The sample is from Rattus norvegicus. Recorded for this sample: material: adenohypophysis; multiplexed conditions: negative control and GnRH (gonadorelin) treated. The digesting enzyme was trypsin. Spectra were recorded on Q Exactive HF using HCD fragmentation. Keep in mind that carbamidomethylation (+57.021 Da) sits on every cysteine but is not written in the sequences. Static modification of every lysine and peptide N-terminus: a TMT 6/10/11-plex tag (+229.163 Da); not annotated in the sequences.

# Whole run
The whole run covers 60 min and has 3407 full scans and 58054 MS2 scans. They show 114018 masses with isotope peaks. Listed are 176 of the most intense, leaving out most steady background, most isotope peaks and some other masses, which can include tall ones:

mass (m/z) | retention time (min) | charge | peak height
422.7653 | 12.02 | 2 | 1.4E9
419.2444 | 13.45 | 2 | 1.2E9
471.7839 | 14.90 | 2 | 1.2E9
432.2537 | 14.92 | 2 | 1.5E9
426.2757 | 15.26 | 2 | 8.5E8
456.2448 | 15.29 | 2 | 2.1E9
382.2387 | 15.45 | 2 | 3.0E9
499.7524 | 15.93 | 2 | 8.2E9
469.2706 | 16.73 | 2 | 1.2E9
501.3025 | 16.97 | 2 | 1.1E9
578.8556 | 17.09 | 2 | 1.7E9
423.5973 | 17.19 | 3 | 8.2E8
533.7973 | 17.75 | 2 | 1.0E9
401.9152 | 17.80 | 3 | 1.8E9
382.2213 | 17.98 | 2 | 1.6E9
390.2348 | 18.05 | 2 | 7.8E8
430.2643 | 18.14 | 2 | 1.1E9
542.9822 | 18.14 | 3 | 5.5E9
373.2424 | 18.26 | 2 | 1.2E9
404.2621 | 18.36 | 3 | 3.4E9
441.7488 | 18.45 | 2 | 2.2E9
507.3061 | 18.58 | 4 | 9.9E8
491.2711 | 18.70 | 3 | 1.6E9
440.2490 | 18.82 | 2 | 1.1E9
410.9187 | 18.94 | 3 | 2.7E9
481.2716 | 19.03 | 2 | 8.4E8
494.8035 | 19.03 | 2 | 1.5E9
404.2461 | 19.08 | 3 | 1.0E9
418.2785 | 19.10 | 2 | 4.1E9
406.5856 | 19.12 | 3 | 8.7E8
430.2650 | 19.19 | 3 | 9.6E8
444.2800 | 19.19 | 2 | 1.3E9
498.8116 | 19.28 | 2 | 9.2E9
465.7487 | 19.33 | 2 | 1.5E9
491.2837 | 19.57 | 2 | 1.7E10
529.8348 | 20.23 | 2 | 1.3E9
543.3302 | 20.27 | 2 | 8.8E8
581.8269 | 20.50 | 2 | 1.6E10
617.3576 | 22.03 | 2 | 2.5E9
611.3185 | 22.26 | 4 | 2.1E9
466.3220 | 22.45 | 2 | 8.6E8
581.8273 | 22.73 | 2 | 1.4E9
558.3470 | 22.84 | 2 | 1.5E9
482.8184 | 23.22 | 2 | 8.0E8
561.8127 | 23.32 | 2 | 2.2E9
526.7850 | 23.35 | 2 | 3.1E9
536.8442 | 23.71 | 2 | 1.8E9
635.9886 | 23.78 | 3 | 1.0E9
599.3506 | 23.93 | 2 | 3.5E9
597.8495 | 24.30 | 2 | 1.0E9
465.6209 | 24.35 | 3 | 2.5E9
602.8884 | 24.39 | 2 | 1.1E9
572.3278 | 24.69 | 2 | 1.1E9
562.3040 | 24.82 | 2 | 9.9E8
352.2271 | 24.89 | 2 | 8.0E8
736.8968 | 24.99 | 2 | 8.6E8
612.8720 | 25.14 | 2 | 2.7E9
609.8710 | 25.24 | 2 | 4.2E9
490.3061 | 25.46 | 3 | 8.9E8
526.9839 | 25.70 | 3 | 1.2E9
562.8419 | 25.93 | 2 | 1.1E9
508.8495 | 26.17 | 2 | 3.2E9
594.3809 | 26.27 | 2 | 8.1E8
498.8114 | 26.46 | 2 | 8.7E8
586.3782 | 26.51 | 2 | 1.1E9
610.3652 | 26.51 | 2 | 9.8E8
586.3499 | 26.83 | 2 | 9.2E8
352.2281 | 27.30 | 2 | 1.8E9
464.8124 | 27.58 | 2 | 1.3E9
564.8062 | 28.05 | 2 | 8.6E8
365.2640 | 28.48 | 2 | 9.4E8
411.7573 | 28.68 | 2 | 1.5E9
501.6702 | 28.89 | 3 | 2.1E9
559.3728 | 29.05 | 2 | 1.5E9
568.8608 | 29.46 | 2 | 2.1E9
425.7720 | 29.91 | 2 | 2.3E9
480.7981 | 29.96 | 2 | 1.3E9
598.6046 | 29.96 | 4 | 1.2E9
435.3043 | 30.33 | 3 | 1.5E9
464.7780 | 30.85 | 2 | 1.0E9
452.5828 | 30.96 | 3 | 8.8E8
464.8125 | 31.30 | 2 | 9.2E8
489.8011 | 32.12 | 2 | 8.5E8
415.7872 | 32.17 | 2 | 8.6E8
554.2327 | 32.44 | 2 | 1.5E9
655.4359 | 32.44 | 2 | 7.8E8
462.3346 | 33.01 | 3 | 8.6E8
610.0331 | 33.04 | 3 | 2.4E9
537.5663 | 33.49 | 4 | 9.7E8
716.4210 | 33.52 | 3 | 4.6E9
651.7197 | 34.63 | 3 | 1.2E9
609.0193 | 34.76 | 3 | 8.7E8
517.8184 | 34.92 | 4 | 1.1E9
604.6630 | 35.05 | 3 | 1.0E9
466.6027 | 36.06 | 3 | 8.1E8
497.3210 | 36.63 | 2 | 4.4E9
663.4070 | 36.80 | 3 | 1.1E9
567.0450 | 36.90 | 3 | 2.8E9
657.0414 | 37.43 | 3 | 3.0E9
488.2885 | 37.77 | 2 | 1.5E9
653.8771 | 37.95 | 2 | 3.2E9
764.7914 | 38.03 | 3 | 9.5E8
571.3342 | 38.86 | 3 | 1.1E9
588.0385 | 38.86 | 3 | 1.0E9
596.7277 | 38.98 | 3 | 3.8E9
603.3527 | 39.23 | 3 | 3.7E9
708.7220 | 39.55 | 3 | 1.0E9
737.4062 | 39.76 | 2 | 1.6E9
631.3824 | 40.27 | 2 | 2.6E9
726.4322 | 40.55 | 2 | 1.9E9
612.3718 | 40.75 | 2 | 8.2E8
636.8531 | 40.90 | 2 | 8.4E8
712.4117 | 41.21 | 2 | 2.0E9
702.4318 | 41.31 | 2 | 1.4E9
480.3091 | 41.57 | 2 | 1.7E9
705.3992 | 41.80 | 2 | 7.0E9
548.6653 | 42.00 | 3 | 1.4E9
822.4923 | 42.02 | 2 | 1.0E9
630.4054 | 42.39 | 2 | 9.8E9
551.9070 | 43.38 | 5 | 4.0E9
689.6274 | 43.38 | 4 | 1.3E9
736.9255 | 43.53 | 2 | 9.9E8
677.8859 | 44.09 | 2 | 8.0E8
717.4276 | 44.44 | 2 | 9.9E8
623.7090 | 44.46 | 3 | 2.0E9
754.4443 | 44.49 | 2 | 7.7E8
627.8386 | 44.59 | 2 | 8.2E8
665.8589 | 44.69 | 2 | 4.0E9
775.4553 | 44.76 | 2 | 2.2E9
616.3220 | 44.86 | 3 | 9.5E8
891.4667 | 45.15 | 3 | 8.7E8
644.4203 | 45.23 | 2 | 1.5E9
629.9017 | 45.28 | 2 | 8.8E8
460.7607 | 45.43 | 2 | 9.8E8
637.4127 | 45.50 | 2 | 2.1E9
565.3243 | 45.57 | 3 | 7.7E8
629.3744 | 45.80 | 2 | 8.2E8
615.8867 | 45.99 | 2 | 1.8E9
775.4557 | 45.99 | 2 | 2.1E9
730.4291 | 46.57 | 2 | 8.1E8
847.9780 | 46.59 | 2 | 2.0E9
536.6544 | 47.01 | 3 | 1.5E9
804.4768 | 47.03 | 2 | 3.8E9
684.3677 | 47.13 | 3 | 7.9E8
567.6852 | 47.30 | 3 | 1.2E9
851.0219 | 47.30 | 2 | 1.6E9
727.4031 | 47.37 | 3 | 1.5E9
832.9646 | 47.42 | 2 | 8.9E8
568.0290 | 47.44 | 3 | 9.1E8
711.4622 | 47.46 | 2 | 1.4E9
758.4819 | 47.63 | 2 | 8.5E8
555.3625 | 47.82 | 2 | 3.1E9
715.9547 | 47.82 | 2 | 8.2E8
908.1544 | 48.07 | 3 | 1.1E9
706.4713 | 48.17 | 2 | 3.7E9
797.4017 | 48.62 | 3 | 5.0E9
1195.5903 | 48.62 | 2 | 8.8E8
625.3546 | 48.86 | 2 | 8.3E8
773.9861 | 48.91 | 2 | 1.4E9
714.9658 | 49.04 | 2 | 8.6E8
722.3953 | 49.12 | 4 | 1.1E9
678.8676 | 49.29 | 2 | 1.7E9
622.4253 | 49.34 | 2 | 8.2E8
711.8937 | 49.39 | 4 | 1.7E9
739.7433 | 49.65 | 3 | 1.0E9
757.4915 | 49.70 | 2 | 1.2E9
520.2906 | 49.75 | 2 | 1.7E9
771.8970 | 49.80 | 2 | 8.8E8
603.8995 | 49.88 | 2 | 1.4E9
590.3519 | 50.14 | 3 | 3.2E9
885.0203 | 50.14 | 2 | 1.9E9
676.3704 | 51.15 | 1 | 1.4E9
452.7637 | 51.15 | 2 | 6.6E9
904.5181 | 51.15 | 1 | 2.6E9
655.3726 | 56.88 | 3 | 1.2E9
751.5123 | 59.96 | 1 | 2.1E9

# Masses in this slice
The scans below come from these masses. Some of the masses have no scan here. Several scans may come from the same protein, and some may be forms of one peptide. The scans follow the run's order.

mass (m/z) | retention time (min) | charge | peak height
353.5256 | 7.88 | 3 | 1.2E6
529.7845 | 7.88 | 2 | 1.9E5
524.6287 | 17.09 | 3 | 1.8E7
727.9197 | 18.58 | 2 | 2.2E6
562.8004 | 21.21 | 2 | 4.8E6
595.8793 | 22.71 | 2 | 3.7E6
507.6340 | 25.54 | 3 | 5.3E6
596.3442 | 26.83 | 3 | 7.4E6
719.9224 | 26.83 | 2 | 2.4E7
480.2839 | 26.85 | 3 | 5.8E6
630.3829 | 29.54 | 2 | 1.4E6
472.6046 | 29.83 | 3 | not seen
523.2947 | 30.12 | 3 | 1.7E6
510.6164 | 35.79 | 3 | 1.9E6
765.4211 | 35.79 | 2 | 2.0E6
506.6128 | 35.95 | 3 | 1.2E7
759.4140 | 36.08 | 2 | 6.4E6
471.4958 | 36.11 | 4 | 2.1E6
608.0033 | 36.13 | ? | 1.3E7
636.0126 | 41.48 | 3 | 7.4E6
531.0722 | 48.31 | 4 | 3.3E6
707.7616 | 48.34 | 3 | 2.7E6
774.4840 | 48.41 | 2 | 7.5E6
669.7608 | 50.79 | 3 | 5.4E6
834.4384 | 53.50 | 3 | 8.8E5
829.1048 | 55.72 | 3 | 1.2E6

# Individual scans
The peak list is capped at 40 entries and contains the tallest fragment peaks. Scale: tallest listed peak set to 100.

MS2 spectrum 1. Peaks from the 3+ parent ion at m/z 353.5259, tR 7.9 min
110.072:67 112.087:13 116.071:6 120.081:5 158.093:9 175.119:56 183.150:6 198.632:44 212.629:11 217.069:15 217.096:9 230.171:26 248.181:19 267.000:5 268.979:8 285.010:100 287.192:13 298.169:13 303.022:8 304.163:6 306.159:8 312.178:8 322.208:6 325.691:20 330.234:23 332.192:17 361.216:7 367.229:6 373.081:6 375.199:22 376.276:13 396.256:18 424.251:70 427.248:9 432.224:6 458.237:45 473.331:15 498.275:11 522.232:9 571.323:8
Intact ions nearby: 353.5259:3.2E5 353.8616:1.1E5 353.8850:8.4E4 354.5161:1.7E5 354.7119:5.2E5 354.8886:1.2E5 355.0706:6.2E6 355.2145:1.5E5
Rank 1: GHLM(ox)AER (firm)
From: PEX5-related protein (Pex5l, Q925N3)
Peaks accounted for:
424.251	b2
110.072	imm(H)
175.119	y1
458.237	y4-CH4SO
230.171	whole tag
375.199	y3
396.256	a2
332.192	p-CH4SO³⁺
287.192	b1
112.087	imm(R-NH3)
212.629	b2²⁺
522.232	y4
158.093	y1-NH3
571.323	y5-CH4SO
304.163	y2

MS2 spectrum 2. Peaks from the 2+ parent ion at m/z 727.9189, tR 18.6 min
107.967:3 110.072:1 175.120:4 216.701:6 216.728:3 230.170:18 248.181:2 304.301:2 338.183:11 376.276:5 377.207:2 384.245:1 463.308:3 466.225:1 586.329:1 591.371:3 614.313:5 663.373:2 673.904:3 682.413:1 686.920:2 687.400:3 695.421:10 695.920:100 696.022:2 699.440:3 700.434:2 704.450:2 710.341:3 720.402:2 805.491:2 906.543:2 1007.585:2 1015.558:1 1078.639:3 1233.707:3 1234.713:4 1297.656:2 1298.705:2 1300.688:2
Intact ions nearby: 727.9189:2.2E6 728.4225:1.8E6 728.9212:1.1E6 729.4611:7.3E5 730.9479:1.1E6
Rank 1: M(ox)ATTTIQSK (good)
From: Inter-alpha-trypsin inhibitor heavy chain 2 (Itih2, A0A8I5ZVC4)
Peaks accounted for:
695.920	p-CH4SO²⁺
230.170	whole tag
376.276	y1
463.308	y2
1078.639	y8
591.371	y3
906.543	y6
377.207	b1
704.450	y4
1007.585	y7
805.491	y5
384.245	b2-CH4SO
1015.558	b8-CH4SO

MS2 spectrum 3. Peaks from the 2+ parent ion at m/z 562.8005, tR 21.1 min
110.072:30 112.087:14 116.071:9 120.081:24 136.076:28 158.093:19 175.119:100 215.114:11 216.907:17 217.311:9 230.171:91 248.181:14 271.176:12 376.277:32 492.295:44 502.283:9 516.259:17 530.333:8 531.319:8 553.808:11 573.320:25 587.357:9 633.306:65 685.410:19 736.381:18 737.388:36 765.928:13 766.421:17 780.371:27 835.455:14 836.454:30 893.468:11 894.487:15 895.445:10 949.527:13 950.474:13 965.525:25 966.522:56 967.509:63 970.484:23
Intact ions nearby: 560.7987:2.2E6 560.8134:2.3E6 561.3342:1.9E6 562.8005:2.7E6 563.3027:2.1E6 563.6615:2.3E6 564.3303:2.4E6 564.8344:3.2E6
Rank 1: SSNDFIGR (firm)
From: Synaptotagmin-17 (Syt17, Q62807)
Peaks accounted for:
175.119	y1
230.171	whole tag
633.306	b4
492.295	y4
780.371	b5
120.081	imm(F)
158.093	y1-NH3
112.087	imm(R-NH3)
950.474	b7
215.114	y2-NH3
893.468	b6

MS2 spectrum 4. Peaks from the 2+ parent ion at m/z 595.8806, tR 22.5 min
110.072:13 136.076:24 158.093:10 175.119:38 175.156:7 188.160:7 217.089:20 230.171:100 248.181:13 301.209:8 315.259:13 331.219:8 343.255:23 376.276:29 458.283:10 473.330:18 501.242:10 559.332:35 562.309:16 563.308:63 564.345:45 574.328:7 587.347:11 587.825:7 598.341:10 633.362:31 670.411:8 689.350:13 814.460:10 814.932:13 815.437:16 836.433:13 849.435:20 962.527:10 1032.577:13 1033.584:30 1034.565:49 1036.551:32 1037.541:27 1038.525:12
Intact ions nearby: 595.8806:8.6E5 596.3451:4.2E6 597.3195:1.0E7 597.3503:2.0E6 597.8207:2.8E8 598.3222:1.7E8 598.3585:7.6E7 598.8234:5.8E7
Rank 1: TVINSAK (good)
From: DNA (cytosine-5)-methyltransferase 1 (Dnmt1, Q9Z330)
Peaks accounted for:
230.171	whole tag
376.276	y1
331.219	b1

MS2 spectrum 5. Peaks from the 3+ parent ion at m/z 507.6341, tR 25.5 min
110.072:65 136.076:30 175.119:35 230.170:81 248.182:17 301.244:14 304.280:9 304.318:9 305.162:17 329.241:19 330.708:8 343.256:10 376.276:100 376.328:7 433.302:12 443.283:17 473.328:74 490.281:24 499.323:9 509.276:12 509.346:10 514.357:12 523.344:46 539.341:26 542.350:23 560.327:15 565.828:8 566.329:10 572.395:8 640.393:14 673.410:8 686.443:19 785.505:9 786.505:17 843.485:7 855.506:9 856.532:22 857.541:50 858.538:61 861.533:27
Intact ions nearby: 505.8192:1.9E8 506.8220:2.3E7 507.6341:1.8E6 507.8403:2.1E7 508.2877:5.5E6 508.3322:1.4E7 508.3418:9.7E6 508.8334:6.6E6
Rank 1: QTTITSHFK (fair)
From: DNA (cytosine-5)-methyltransferase 1 (Dnmt1, Q9Z330), if the peptide is right
Peaks accounted for:
376.276	y1
230.170	whole tag
110.072	imm(H)
523.344	y2
560.327	b3
330.708	y3²⁺
673.410	b4
843.485	b6-H2O

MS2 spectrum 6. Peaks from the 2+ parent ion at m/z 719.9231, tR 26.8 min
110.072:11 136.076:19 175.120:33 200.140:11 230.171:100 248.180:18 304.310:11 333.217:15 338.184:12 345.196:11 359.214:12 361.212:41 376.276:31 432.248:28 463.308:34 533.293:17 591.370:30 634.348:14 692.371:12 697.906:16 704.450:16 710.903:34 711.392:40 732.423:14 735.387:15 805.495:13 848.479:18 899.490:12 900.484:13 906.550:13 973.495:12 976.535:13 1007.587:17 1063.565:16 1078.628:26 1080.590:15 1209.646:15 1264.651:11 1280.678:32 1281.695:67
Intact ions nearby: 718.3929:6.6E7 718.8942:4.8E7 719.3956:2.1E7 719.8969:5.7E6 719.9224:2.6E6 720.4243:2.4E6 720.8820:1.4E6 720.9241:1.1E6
Relative to scan 2, this peptide measures about 15.99 Da lighter. Recurring here: that scan's y1, y2, y3, y4, y5, y6, y7 and y8. Moved by the same mass: that scan's b1 to 361.212.
Rank 1: MATTTIQSK (firm)
From: Inter-alpha-trypsin inhibitor heavy chain 2 (Itih2, A0A8I5ZVC4)
Peaks accounted for:
230.171	whole tag
361.212	b1
710.903	p-H2O²⁺
463.308	y2
376.276	y1
591.370	y3
432.248	b2
1078.628	y8
848.479	b6
533.293	b3
1007.587	y7
1063.565	b8
704.450	y4
333.217	a1
735.387	b5
634.348	b4
976.535	b7
805.495	y5
906.550	y6

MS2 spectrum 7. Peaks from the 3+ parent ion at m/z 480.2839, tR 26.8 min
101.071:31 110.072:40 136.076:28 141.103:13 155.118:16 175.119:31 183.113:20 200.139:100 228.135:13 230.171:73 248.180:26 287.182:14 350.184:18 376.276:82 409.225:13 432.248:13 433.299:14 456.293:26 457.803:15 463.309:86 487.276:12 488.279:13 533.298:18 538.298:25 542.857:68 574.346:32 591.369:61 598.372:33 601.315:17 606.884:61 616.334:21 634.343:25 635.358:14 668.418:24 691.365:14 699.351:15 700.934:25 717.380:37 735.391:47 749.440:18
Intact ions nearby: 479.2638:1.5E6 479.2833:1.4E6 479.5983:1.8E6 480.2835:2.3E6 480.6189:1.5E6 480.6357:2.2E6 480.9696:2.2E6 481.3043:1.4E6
Same neutral mass as scan 6, in a different charge state and at about the same time. Shared peaks include scan 6's b2, b3, b4, b5, y1, y2 and y3.
Rank 1: MATTTIQSK (firm)
From: Inter-alpha-trypsin inhibitor heavy chain 2 (Itih2, A0A8I5ZVC4)
Peaks accounted for:
463.309	y2
376.276	y1
230.171	whole tag
591.369	y3
735.391	b5
717.380	b5-H2O
101.071	imm(Q)
634.343	b4
616.334	b4-H2O
533.298	b3
287.182	y3-H2O²⁺
432.248	b2

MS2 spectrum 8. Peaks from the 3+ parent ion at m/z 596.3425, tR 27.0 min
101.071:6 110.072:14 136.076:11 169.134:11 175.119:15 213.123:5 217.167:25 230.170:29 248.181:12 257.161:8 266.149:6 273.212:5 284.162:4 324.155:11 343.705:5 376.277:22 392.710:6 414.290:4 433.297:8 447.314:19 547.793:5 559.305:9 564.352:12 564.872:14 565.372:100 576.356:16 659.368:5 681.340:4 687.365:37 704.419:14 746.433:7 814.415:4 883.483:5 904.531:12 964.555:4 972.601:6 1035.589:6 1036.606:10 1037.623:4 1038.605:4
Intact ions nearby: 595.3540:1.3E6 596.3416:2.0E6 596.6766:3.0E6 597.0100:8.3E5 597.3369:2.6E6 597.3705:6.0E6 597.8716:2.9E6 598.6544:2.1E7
Rank 1: GSGQQPVSLQEAK (firm)
From: Enhancer of polycomb homolog (Epc1, A0A8I6GEL3)
Peaks accounted for:
687.365	b5
230.170	whole tag
376.277	y1
447.314	y2
576.356	y3
704.419	y4
904.531	y6
559.305	b4
101.071	imm(Q)
266.149	int(PVS-H2O)
883.483	b7
659.368	a5
343.705	y4-H2O²⁺
284.162	int(PVS)

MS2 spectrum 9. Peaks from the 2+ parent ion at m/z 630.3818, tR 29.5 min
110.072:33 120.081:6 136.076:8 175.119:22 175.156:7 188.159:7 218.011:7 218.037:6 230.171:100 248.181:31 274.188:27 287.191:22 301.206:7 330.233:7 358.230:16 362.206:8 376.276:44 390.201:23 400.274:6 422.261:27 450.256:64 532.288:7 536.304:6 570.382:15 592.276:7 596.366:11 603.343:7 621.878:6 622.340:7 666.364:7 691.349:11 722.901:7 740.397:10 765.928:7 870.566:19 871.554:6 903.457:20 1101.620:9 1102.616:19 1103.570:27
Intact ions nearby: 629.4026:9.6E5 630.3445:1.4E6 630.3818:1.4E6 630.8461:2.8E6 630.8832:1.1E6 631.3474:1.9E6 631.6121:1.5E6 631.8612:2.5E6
Rank 1: CPNLAVK (fair) or CIANPVK (speculative)
The evidence is split between these peptides.
From: DNA (cytosine-5)-methyltransferase 1 (Dnmt1, Q9Z330), if the peptide is right
Fragments explained for the leading candidate:
230.171	whole tag
376.276	y1
390.201	b1
870.566	y6
362.206	a1
330.233	y4²⁺
621.878	p-NH3²⁺

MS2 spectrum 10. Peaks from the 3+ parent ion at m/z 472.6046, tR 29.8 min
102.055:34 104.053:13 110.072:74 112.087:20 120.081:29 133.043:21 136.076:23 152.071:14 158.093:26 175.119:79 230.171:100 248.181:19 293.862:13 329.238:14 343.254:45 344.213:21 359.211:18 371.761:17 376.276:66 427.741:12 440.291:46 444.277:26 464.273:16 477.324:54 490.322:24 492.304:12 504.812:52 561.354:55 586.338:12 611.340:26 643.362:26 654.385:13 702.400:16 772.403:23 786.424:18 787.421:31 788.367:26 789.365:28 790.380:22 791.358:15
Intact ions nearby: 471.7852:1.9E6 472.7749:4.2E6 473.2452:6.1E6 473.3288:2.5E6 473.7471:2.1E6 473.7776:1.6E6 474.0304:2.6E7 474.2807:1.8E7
Rank 1: VYCSSITK (good)
From: DNA (cytosine-5)-methyltransferase 1 (Dnmt1, Q9Z330)
Peaks accounted for:
230.171	whole tag
376.276	y1
477.324	y2
136.076	imm(Y)
133.043	imm(C(cam))
329.238	b1
492.304	b2

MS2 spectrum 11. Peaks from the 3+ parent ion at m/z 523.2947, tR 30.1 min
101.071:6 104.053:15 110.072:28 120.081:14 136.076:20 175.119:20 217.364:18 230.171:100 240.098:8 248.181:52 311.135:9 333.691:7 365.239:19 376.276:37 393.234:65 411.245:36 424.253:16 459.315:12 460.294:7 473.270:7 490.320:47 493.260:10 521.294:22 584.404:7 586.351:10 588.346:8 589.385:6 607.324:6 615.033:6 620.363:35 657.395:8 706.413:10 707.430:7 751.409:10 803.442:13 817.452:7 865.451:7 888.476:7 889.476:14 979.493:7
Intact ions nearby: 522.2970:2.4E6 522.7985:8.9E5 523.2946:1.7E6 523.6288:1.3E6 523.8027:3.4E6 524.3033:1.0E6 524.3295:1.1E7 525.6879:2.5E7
Rank 1: YQVMNNVNK (firm)
From: Anoctamin (Ano6, A0A8I6AA94)
Peaks accounted for:
230.171	whole tag
393.234	b1
490.320	y2
376.276	y1
620.363	b3
521.294	b2
136.076	imm(Y)
365.239	a1
104.053	imm(M)
751.409	b4
865.451	b5
979.493	b6
589.385	y3
101.071	imm(Q)

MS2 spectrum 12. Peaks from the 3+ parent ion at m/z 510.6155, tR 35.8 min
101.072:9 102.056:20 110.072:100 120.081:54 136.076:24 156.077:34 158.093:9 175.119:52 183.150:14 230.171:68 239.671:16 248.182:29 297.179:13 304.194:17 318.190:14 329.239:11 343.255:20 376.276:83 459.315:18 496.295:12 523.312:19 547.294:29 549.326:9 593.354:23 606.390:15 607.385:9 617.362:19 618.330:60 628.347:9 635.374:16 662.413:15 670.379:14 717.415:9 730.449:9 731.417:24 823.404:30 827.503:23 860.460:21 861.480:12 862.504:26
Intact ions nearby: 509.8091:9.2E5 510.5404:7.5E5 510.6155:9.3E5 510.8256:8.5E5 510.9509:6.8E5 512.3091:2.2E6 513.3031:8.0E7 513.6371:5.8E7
Rank 1: STEALEFM(ox)K (firm)
From: BSD domain containing 1 (Bsdc1, A0A8I6AS17)
Peaks accounted for:
376.276	y1
230.171	whole tag
618.330	b4
120.081	imm(F)
547.294	b3
731.417	b5
860.460	b6
102.056	imm(E)
523.312	y2
459.315	y2-CH4SO
670.379	y3

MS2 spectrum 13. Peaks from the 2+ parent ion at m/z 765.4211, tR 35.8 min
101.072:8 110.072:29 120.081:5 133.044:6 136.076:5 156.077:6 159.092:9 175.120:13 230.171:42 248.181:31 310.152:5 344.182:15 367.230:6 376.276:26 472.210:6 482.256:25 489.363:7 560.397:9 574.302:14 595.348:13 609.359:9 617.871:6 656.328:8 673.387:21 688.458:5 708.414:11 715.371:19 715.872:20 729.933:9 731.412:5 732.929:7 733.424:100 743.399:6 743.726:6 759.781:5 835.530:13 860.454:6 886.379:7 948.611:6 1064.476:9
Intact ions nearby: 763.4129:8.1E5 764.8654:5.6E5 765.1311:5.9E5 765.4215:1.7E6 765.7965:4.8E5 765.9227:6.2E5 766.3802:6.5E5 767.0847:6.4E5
Same neutral mass as scan 12, in a different charge state and at about the same time. The peaks in common include scan 12's b5, b6 and y1.
Rank 1: STEALEFM(ox)K (good)
From: BSD domain containing 1 (Bsdc1, A0A8I6AS17)
Peaks accounted for:
230.171	whole tag
376.276	y1
860.454	b6
120.081	imm(F)
731.412	b5
Likely interfering peptide: KAYATSHQIFQAIK/3 at m/z 765.13, with y2 489.363, y3 560.397, y4 688.458, y5 835.530, y6 948.611

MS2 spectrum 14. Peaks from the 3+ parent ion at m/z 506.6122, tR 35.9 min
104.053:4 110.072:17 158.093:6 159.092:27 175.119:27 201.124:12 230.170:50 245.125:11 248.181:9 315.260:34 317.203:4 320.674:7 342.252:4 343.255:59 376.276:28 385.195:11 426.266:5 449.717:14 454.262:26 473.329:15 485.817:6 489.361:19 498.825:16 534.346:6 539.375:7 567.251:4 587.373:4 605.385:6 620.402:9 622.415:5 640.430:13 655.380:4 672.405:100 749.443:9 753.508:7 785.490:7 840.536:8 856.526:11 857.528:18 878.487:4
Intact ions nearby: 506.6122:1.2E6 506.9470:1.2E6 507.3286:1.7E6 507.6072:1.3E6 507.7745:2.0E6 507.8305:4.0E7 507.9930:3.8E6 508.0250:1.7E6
Rank 1: SHWEEMLK (firm)
From: Synaptotagmin-13 (Syt13, Q925B5)
Peaks accounted for:
230.170	whole tag
376.276	y1
159.092	imm(W)
454.262	b2
489.361	y2
110.072	imm(H)
449.717	b5²⁺
385.195	b4²⁺
749.443	y4
620.402	y3
320.674	b3²⁺
426.266	a2
878.487	y5
104.053	imm(M)
317.203	b1

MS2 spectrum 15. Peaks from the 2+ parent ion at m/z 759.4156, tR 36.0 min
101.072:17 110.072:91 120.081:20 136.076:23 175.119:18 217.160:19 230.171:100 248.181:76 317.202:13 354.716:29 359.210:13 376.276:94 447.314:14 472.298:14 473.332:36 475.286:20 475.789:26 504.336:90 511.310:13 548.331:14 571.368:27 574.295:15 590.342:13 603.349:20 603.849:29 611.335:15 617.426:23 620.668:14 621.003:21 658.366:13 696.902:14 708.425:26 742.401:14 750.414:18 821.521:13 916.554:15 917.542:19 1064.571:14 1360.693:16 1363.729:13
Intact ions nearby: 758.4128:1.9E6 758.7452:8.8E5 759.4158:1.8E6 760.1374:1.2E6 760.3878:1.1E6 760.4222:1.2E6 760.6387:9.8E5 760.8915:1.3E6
Rank 1: SHWEEMLK (good)
From: Synaptotagmin-13 (Syt13, Q925B5)
Peaks accounted for:
230.171	whole tag
376.276	y1
110.072	imm(H)
750.414	p-H2O²⁺
1064.571	y6
317.202	b1

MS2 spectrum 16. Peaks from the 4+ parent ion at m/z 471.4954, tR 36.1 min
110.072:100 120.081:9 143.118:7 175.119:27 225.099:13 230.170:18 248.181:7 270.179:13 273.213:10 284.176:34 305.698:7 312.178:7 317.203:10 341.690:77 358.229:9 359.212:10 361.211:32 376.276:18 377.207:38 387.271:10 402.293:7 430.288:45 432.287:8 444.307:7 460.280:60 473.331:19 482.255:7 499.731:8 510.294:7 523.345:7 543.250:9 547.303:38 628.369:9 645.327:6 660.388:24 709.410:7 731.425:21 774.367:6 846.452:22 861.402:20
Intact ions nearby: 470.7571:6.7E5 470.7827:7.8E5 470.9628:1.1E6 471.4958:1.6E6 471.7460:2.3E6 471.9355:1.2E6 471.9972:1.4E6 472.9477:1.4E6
Rank 1: MVPAAVSHSEFWHR (firm)
From: BSD domain containing 1 (Bsdc1, A0A8I6AS17)
Peaks accounted for:
110.072	imm(H)
460.280	b2
361.211	b1
175.119	y1
861.402	y6
230.170	whole tag
628.369	b4
543.250	y8²⁺
120.081	imm(F)
432.287	a2
499.731	y7²⁺
312.178	y2
645.327	y4
774.367	y5

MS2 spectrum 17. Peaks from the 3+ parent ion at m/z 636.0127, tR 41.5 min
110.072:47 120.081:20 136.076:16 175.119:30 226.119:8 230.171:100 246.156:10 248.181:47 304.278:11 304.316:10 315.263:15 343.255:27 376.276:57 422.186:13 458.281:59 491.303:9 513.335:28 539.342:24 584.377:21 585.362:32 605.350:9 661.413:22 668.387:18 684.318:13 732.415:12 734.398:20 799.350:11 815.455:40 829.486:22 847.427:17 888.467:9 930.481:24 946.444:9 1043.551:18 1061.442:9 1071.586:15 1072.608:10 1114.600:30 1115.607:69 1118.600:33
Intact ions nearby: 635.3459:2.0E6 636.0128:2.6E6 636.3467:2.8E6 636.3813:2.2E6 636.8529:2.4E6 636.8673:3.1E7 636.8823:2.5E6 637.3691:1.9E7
Rank 1: ELCQSVMPAGIDK (good)
From: Nucleoporin 205 (Nup205, A0A8I5ZJ67)
Peaks accounted for:
230.171	whole tag
376.276	y1
661.413	y4
829.486	y6
847.427	b5
246.156	y2²⁺
491.303	y2

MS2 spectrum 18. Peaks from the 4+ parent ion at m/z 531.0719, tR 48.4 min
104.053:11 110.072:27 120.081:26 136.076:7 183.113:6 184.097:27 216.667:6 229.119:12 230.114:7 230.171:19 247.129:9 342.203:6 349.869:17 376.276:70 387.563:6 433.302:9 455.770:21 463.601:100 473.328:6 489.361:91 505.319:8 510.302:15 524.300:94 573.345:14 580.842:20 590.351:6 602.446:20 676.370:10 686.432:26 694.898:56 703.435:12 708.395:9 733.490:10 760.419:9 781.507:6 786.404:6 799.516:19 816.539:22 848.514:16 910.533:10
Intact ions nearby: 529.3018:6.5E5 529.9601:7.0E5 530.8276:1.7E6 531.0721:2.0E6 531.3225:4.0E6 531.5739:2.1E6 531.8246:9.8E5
Rank 1: RQPEAVHLLDMILK (firm)
From: Nucleoporin 205 (Nup205, A0A8I5ZJ67)
Peaks accounted for:
463.601	b10³⁺
524.300	b7²⁺
489.361	y2
376.276	y1
694.898	b10²⁺
110.072	imm(H)
455.770	b6²⁺
580.842	b8²⁺
602.446	y3
230.171	whole tag
349.869	b7³⁺
848.514	y5
229.119	int(LD)
104.053	imm(M)
733.490	y4
910.533	b6
760.419	b11²⁺
387.563	b8³⁺
342.203	int(LLD)

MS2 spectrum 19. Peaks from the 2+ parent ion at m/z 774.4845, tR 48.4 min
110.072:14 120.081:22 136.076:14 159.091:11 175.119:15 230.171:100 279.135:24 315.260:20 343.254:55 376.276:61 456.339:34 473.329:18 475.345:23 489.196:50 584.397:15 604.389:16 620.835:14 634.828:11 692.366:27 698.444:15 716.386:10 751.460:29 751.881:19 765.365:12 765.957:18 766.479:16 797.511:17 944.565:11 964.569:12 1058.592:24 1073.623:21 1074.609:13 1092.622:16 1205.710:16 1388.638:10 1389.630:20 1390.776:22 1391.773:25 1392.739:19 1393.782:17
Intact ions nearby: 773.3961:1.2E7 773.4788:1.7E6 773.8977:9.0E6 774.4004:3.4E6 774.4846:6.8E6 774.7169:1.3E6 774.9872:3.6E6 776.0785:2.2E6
Rank 1: LIQNVFEVK (firm)
From: Exocyst complex component 5 (Exoc5, P97878)
Peaks accounted for:
230.171	whole tag
376.276	y1
343.254	b1
456.339	b2
751.460	y4
475.345	y2
120.081	imm(F)
1073.623	b7
315.260	a1
797.511	b5
1092.622	y7
604.389	y3
1205.710	y8
698.444	b4
584.397	b3
1074.609	y7-H2O
964.569	y6

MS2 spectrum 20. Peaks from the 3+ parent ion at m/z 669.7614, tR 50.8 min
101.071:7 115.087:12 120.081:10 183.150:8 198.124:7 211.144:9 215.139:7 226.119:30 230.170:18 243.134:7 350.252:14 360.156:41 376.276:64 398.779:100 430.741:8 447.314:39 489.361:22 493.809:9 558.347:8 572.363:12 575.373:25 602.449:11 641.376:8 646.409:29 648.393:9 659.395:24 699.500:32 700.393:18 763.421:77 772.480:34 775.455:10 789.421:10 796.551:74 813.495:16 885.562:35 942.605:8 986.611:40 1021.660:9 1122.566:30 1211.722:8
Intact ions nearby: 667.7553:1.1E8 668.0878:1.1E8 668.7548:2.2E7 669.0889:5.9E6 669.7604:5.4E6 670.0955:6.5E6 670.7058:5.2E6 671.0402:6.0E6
Rank 1: TLQSLLTPQPPLLK (firm)
From: Nucleoporin 205 (Nup205, A0A8I5ZJ67)
Peaks accounted for:
398.779	y5²⁺
796.551	y5
376.276	y1
986.611	b7
885.562	b6
772.480	b5
699.500	y4
226.119	int(PQ)
659.395	b4
489.361	y2
230.170	whole tag
350.252	y4²⁺
572.363	b3
602.449	y3
211.144	int(PL)
1021.660	y7
183.150	int(PL-CO)
641.376	b4-H2O
1211.722	b9
101.071	imm(Q)
198.124	int(PQ-CO)
215.139	int(LT)

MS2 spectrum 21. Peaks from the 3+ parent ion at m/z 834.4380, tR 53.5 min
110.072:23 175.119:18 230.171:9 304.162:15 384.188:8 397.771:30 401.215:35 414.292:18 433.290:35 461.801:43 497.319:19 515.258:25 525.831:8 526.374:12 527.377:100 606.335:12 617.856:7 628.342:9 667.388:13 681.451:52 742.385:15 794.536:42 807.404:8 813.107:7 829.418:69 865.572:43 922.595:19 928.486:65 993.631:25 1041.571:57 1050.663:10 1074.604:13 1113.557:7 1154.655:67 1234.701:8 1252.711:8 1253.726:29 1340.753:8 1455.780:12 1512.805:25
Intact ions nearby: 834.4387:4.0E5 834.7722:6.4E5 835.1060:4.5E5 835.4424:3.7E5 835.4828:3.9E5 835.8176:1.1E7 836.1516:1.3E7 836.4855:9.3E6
Rank 1: LLEEFVNHIQELQIM(ox)DER (tentative)
From: Exocyst complex component 5 (Exoc5, P97878), if the peptide is right
Peaks accounted for:
110.072	imm(H)
175.119	y1
304.162	y2
1074.604	b7
606.335	b8²⁺
230.171	whole tag
1113.557	y9-CH4SO
813.107	p-CH4SO³⁺

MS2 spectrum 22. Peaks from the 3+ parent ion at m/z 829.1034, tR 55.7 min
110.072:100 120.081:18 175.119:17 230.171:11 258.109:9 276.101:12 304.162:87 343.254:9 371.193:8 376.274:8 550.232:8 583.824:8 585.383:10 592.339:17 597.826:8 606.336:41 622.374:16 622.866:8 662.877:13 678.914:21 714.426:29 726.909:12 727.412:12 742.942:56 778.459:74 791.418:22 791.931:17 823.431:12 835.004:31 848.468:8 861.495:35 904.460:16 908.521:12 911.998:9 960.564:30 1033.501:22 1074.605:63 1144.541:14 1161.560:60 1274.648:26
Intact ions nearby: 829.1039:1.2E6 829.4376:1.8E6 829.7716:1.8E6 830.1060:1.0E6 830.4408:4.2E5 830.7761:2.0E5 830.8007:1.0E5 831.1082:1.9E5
Rank 1: LLEEFVNHIQELQIMDER (firm)
From: Exocyst complex component 5 (Exoc5, P97878)
Peaks accounted for:
110.072	imm(H)
304.162	y2
1074.605	b7
1161.560	y9
606.336	b8²⁺
861.495	b5
960.564	b6
714.426	b4
1274.648	y10
1033.501	y8
120.081	imm(F)
175.119	y1
904.460	y7
1144.541	y9-NH3
662.877	b9²⁺
727.412	b10²⁺ isotope
726.909	b10²⁺
823.431	p-NH3³⁺
230.171	whole tag
585.383	b3
258.109	int(QE)
343.254	b1
911.998	b13²⁺
597.826	b8-NH3²⁺
371.193	int(IQE)
550.232	y4

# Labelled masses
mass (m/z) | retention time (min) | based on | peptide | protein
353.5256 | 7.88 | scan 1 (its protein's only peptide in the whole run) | GHLM(ox)AER | Pex5l (rests on one peptide)
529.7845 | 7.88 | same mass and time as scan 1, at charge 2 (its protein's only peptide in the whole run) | GHLM(ox)AER | Pex5l (rests on one peptide)
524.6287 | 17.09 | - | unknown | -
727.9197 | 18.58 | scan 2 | M(ox)ATTTIQSK | Itih2
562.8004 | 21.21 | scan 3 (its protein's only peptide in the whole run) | SSNDFIGR | Syt17 (rests on one peptide)
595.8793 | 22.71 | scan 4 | TVINSAK | Dnmt1
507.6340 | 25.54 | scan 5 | QTTITSHFK (uncertain) | Dnmt1, if the peptide is right
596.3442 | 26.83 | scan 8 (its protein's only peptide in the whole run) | GSGQQPVSLQEAK | Epc1 (rests on one peptide)
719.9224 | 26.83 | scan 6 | MATTTIQSK | Itih2
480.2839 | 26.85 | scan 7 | MATTTIQSK | Itih2
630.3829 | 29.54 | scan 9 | CPNLAVK (uncertain) | Dnmt1, if the peptide is right
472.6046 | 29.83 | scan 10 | VYCSSITK | Dnmt1
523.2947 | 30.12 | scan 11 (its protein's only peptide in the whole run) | YQVMNNVNK | Ano6 (rests on one peptide)
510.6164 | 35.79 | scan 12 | STEALEFM(ox)K | Bsdc1
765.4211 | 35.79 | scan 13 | STEALEFM(ox)K | Bsdc1
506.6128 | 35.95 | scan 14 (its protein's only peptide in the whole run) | SHWEEMLK | Syt13 (rests on one peptide)
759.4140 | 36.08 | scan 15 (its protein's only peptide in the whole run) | SHWEEMLK | Syt13 (rests on one peptide)
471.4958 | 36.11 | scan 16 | MVPAAVSHSEFWHR | Bsdc1
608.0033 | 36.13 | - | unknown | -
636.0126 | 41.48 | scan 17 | ELCQSVMPAGIDK | Nup205
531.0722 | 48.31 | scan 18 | RQPEAVHLLDMILK | Nup205
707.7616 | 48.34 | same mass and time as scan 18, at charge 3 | RQPEAVHLLDMILK | Nup205
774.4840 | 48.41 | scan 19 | LIQNVFEVK | Exoc5
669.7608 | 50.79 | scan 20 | TLQSLLTPQPPLLK | Nup205
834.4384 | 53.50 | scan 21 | LLEEFVNHIQELQIM(ox)DER (uncertain) | Exoc5, if the peptide is right
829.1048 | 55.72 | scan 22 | LLEEFVNHIQELQIMDER | Exoc5

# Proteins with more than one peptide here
- Scans 4 and 10: 2 peptides of DNA (cytosine-5)-methyltransferase 1 (Dnmt1, Q9Z330). These scans cover residues 607-613 and 925-932 of its 1622 residues. Scans 5 and 9 may belong here too.
- Scans 12, 13 and 16: 2 peptides of BSD domain containing 1 (Bsdc1, A0A8I6AS17). These scans cover residues 32-40 and 183-196 of its 434 residues.
- Scans 17, 18 and 20: 3 peptides of Nucleoporin 205 (Nup205, A0A8I5ZJ67). These scans cover residues 72-85, 1576-1589 and 1894-1906 of its 2049 residues.
- Scans 19 and 22: 2 peptides of Exocyst complex component 5 (Exoc5, P97878). These scans cover residues 42-59 and 275-283 of its 708 residues. Scan 21 may belong here too.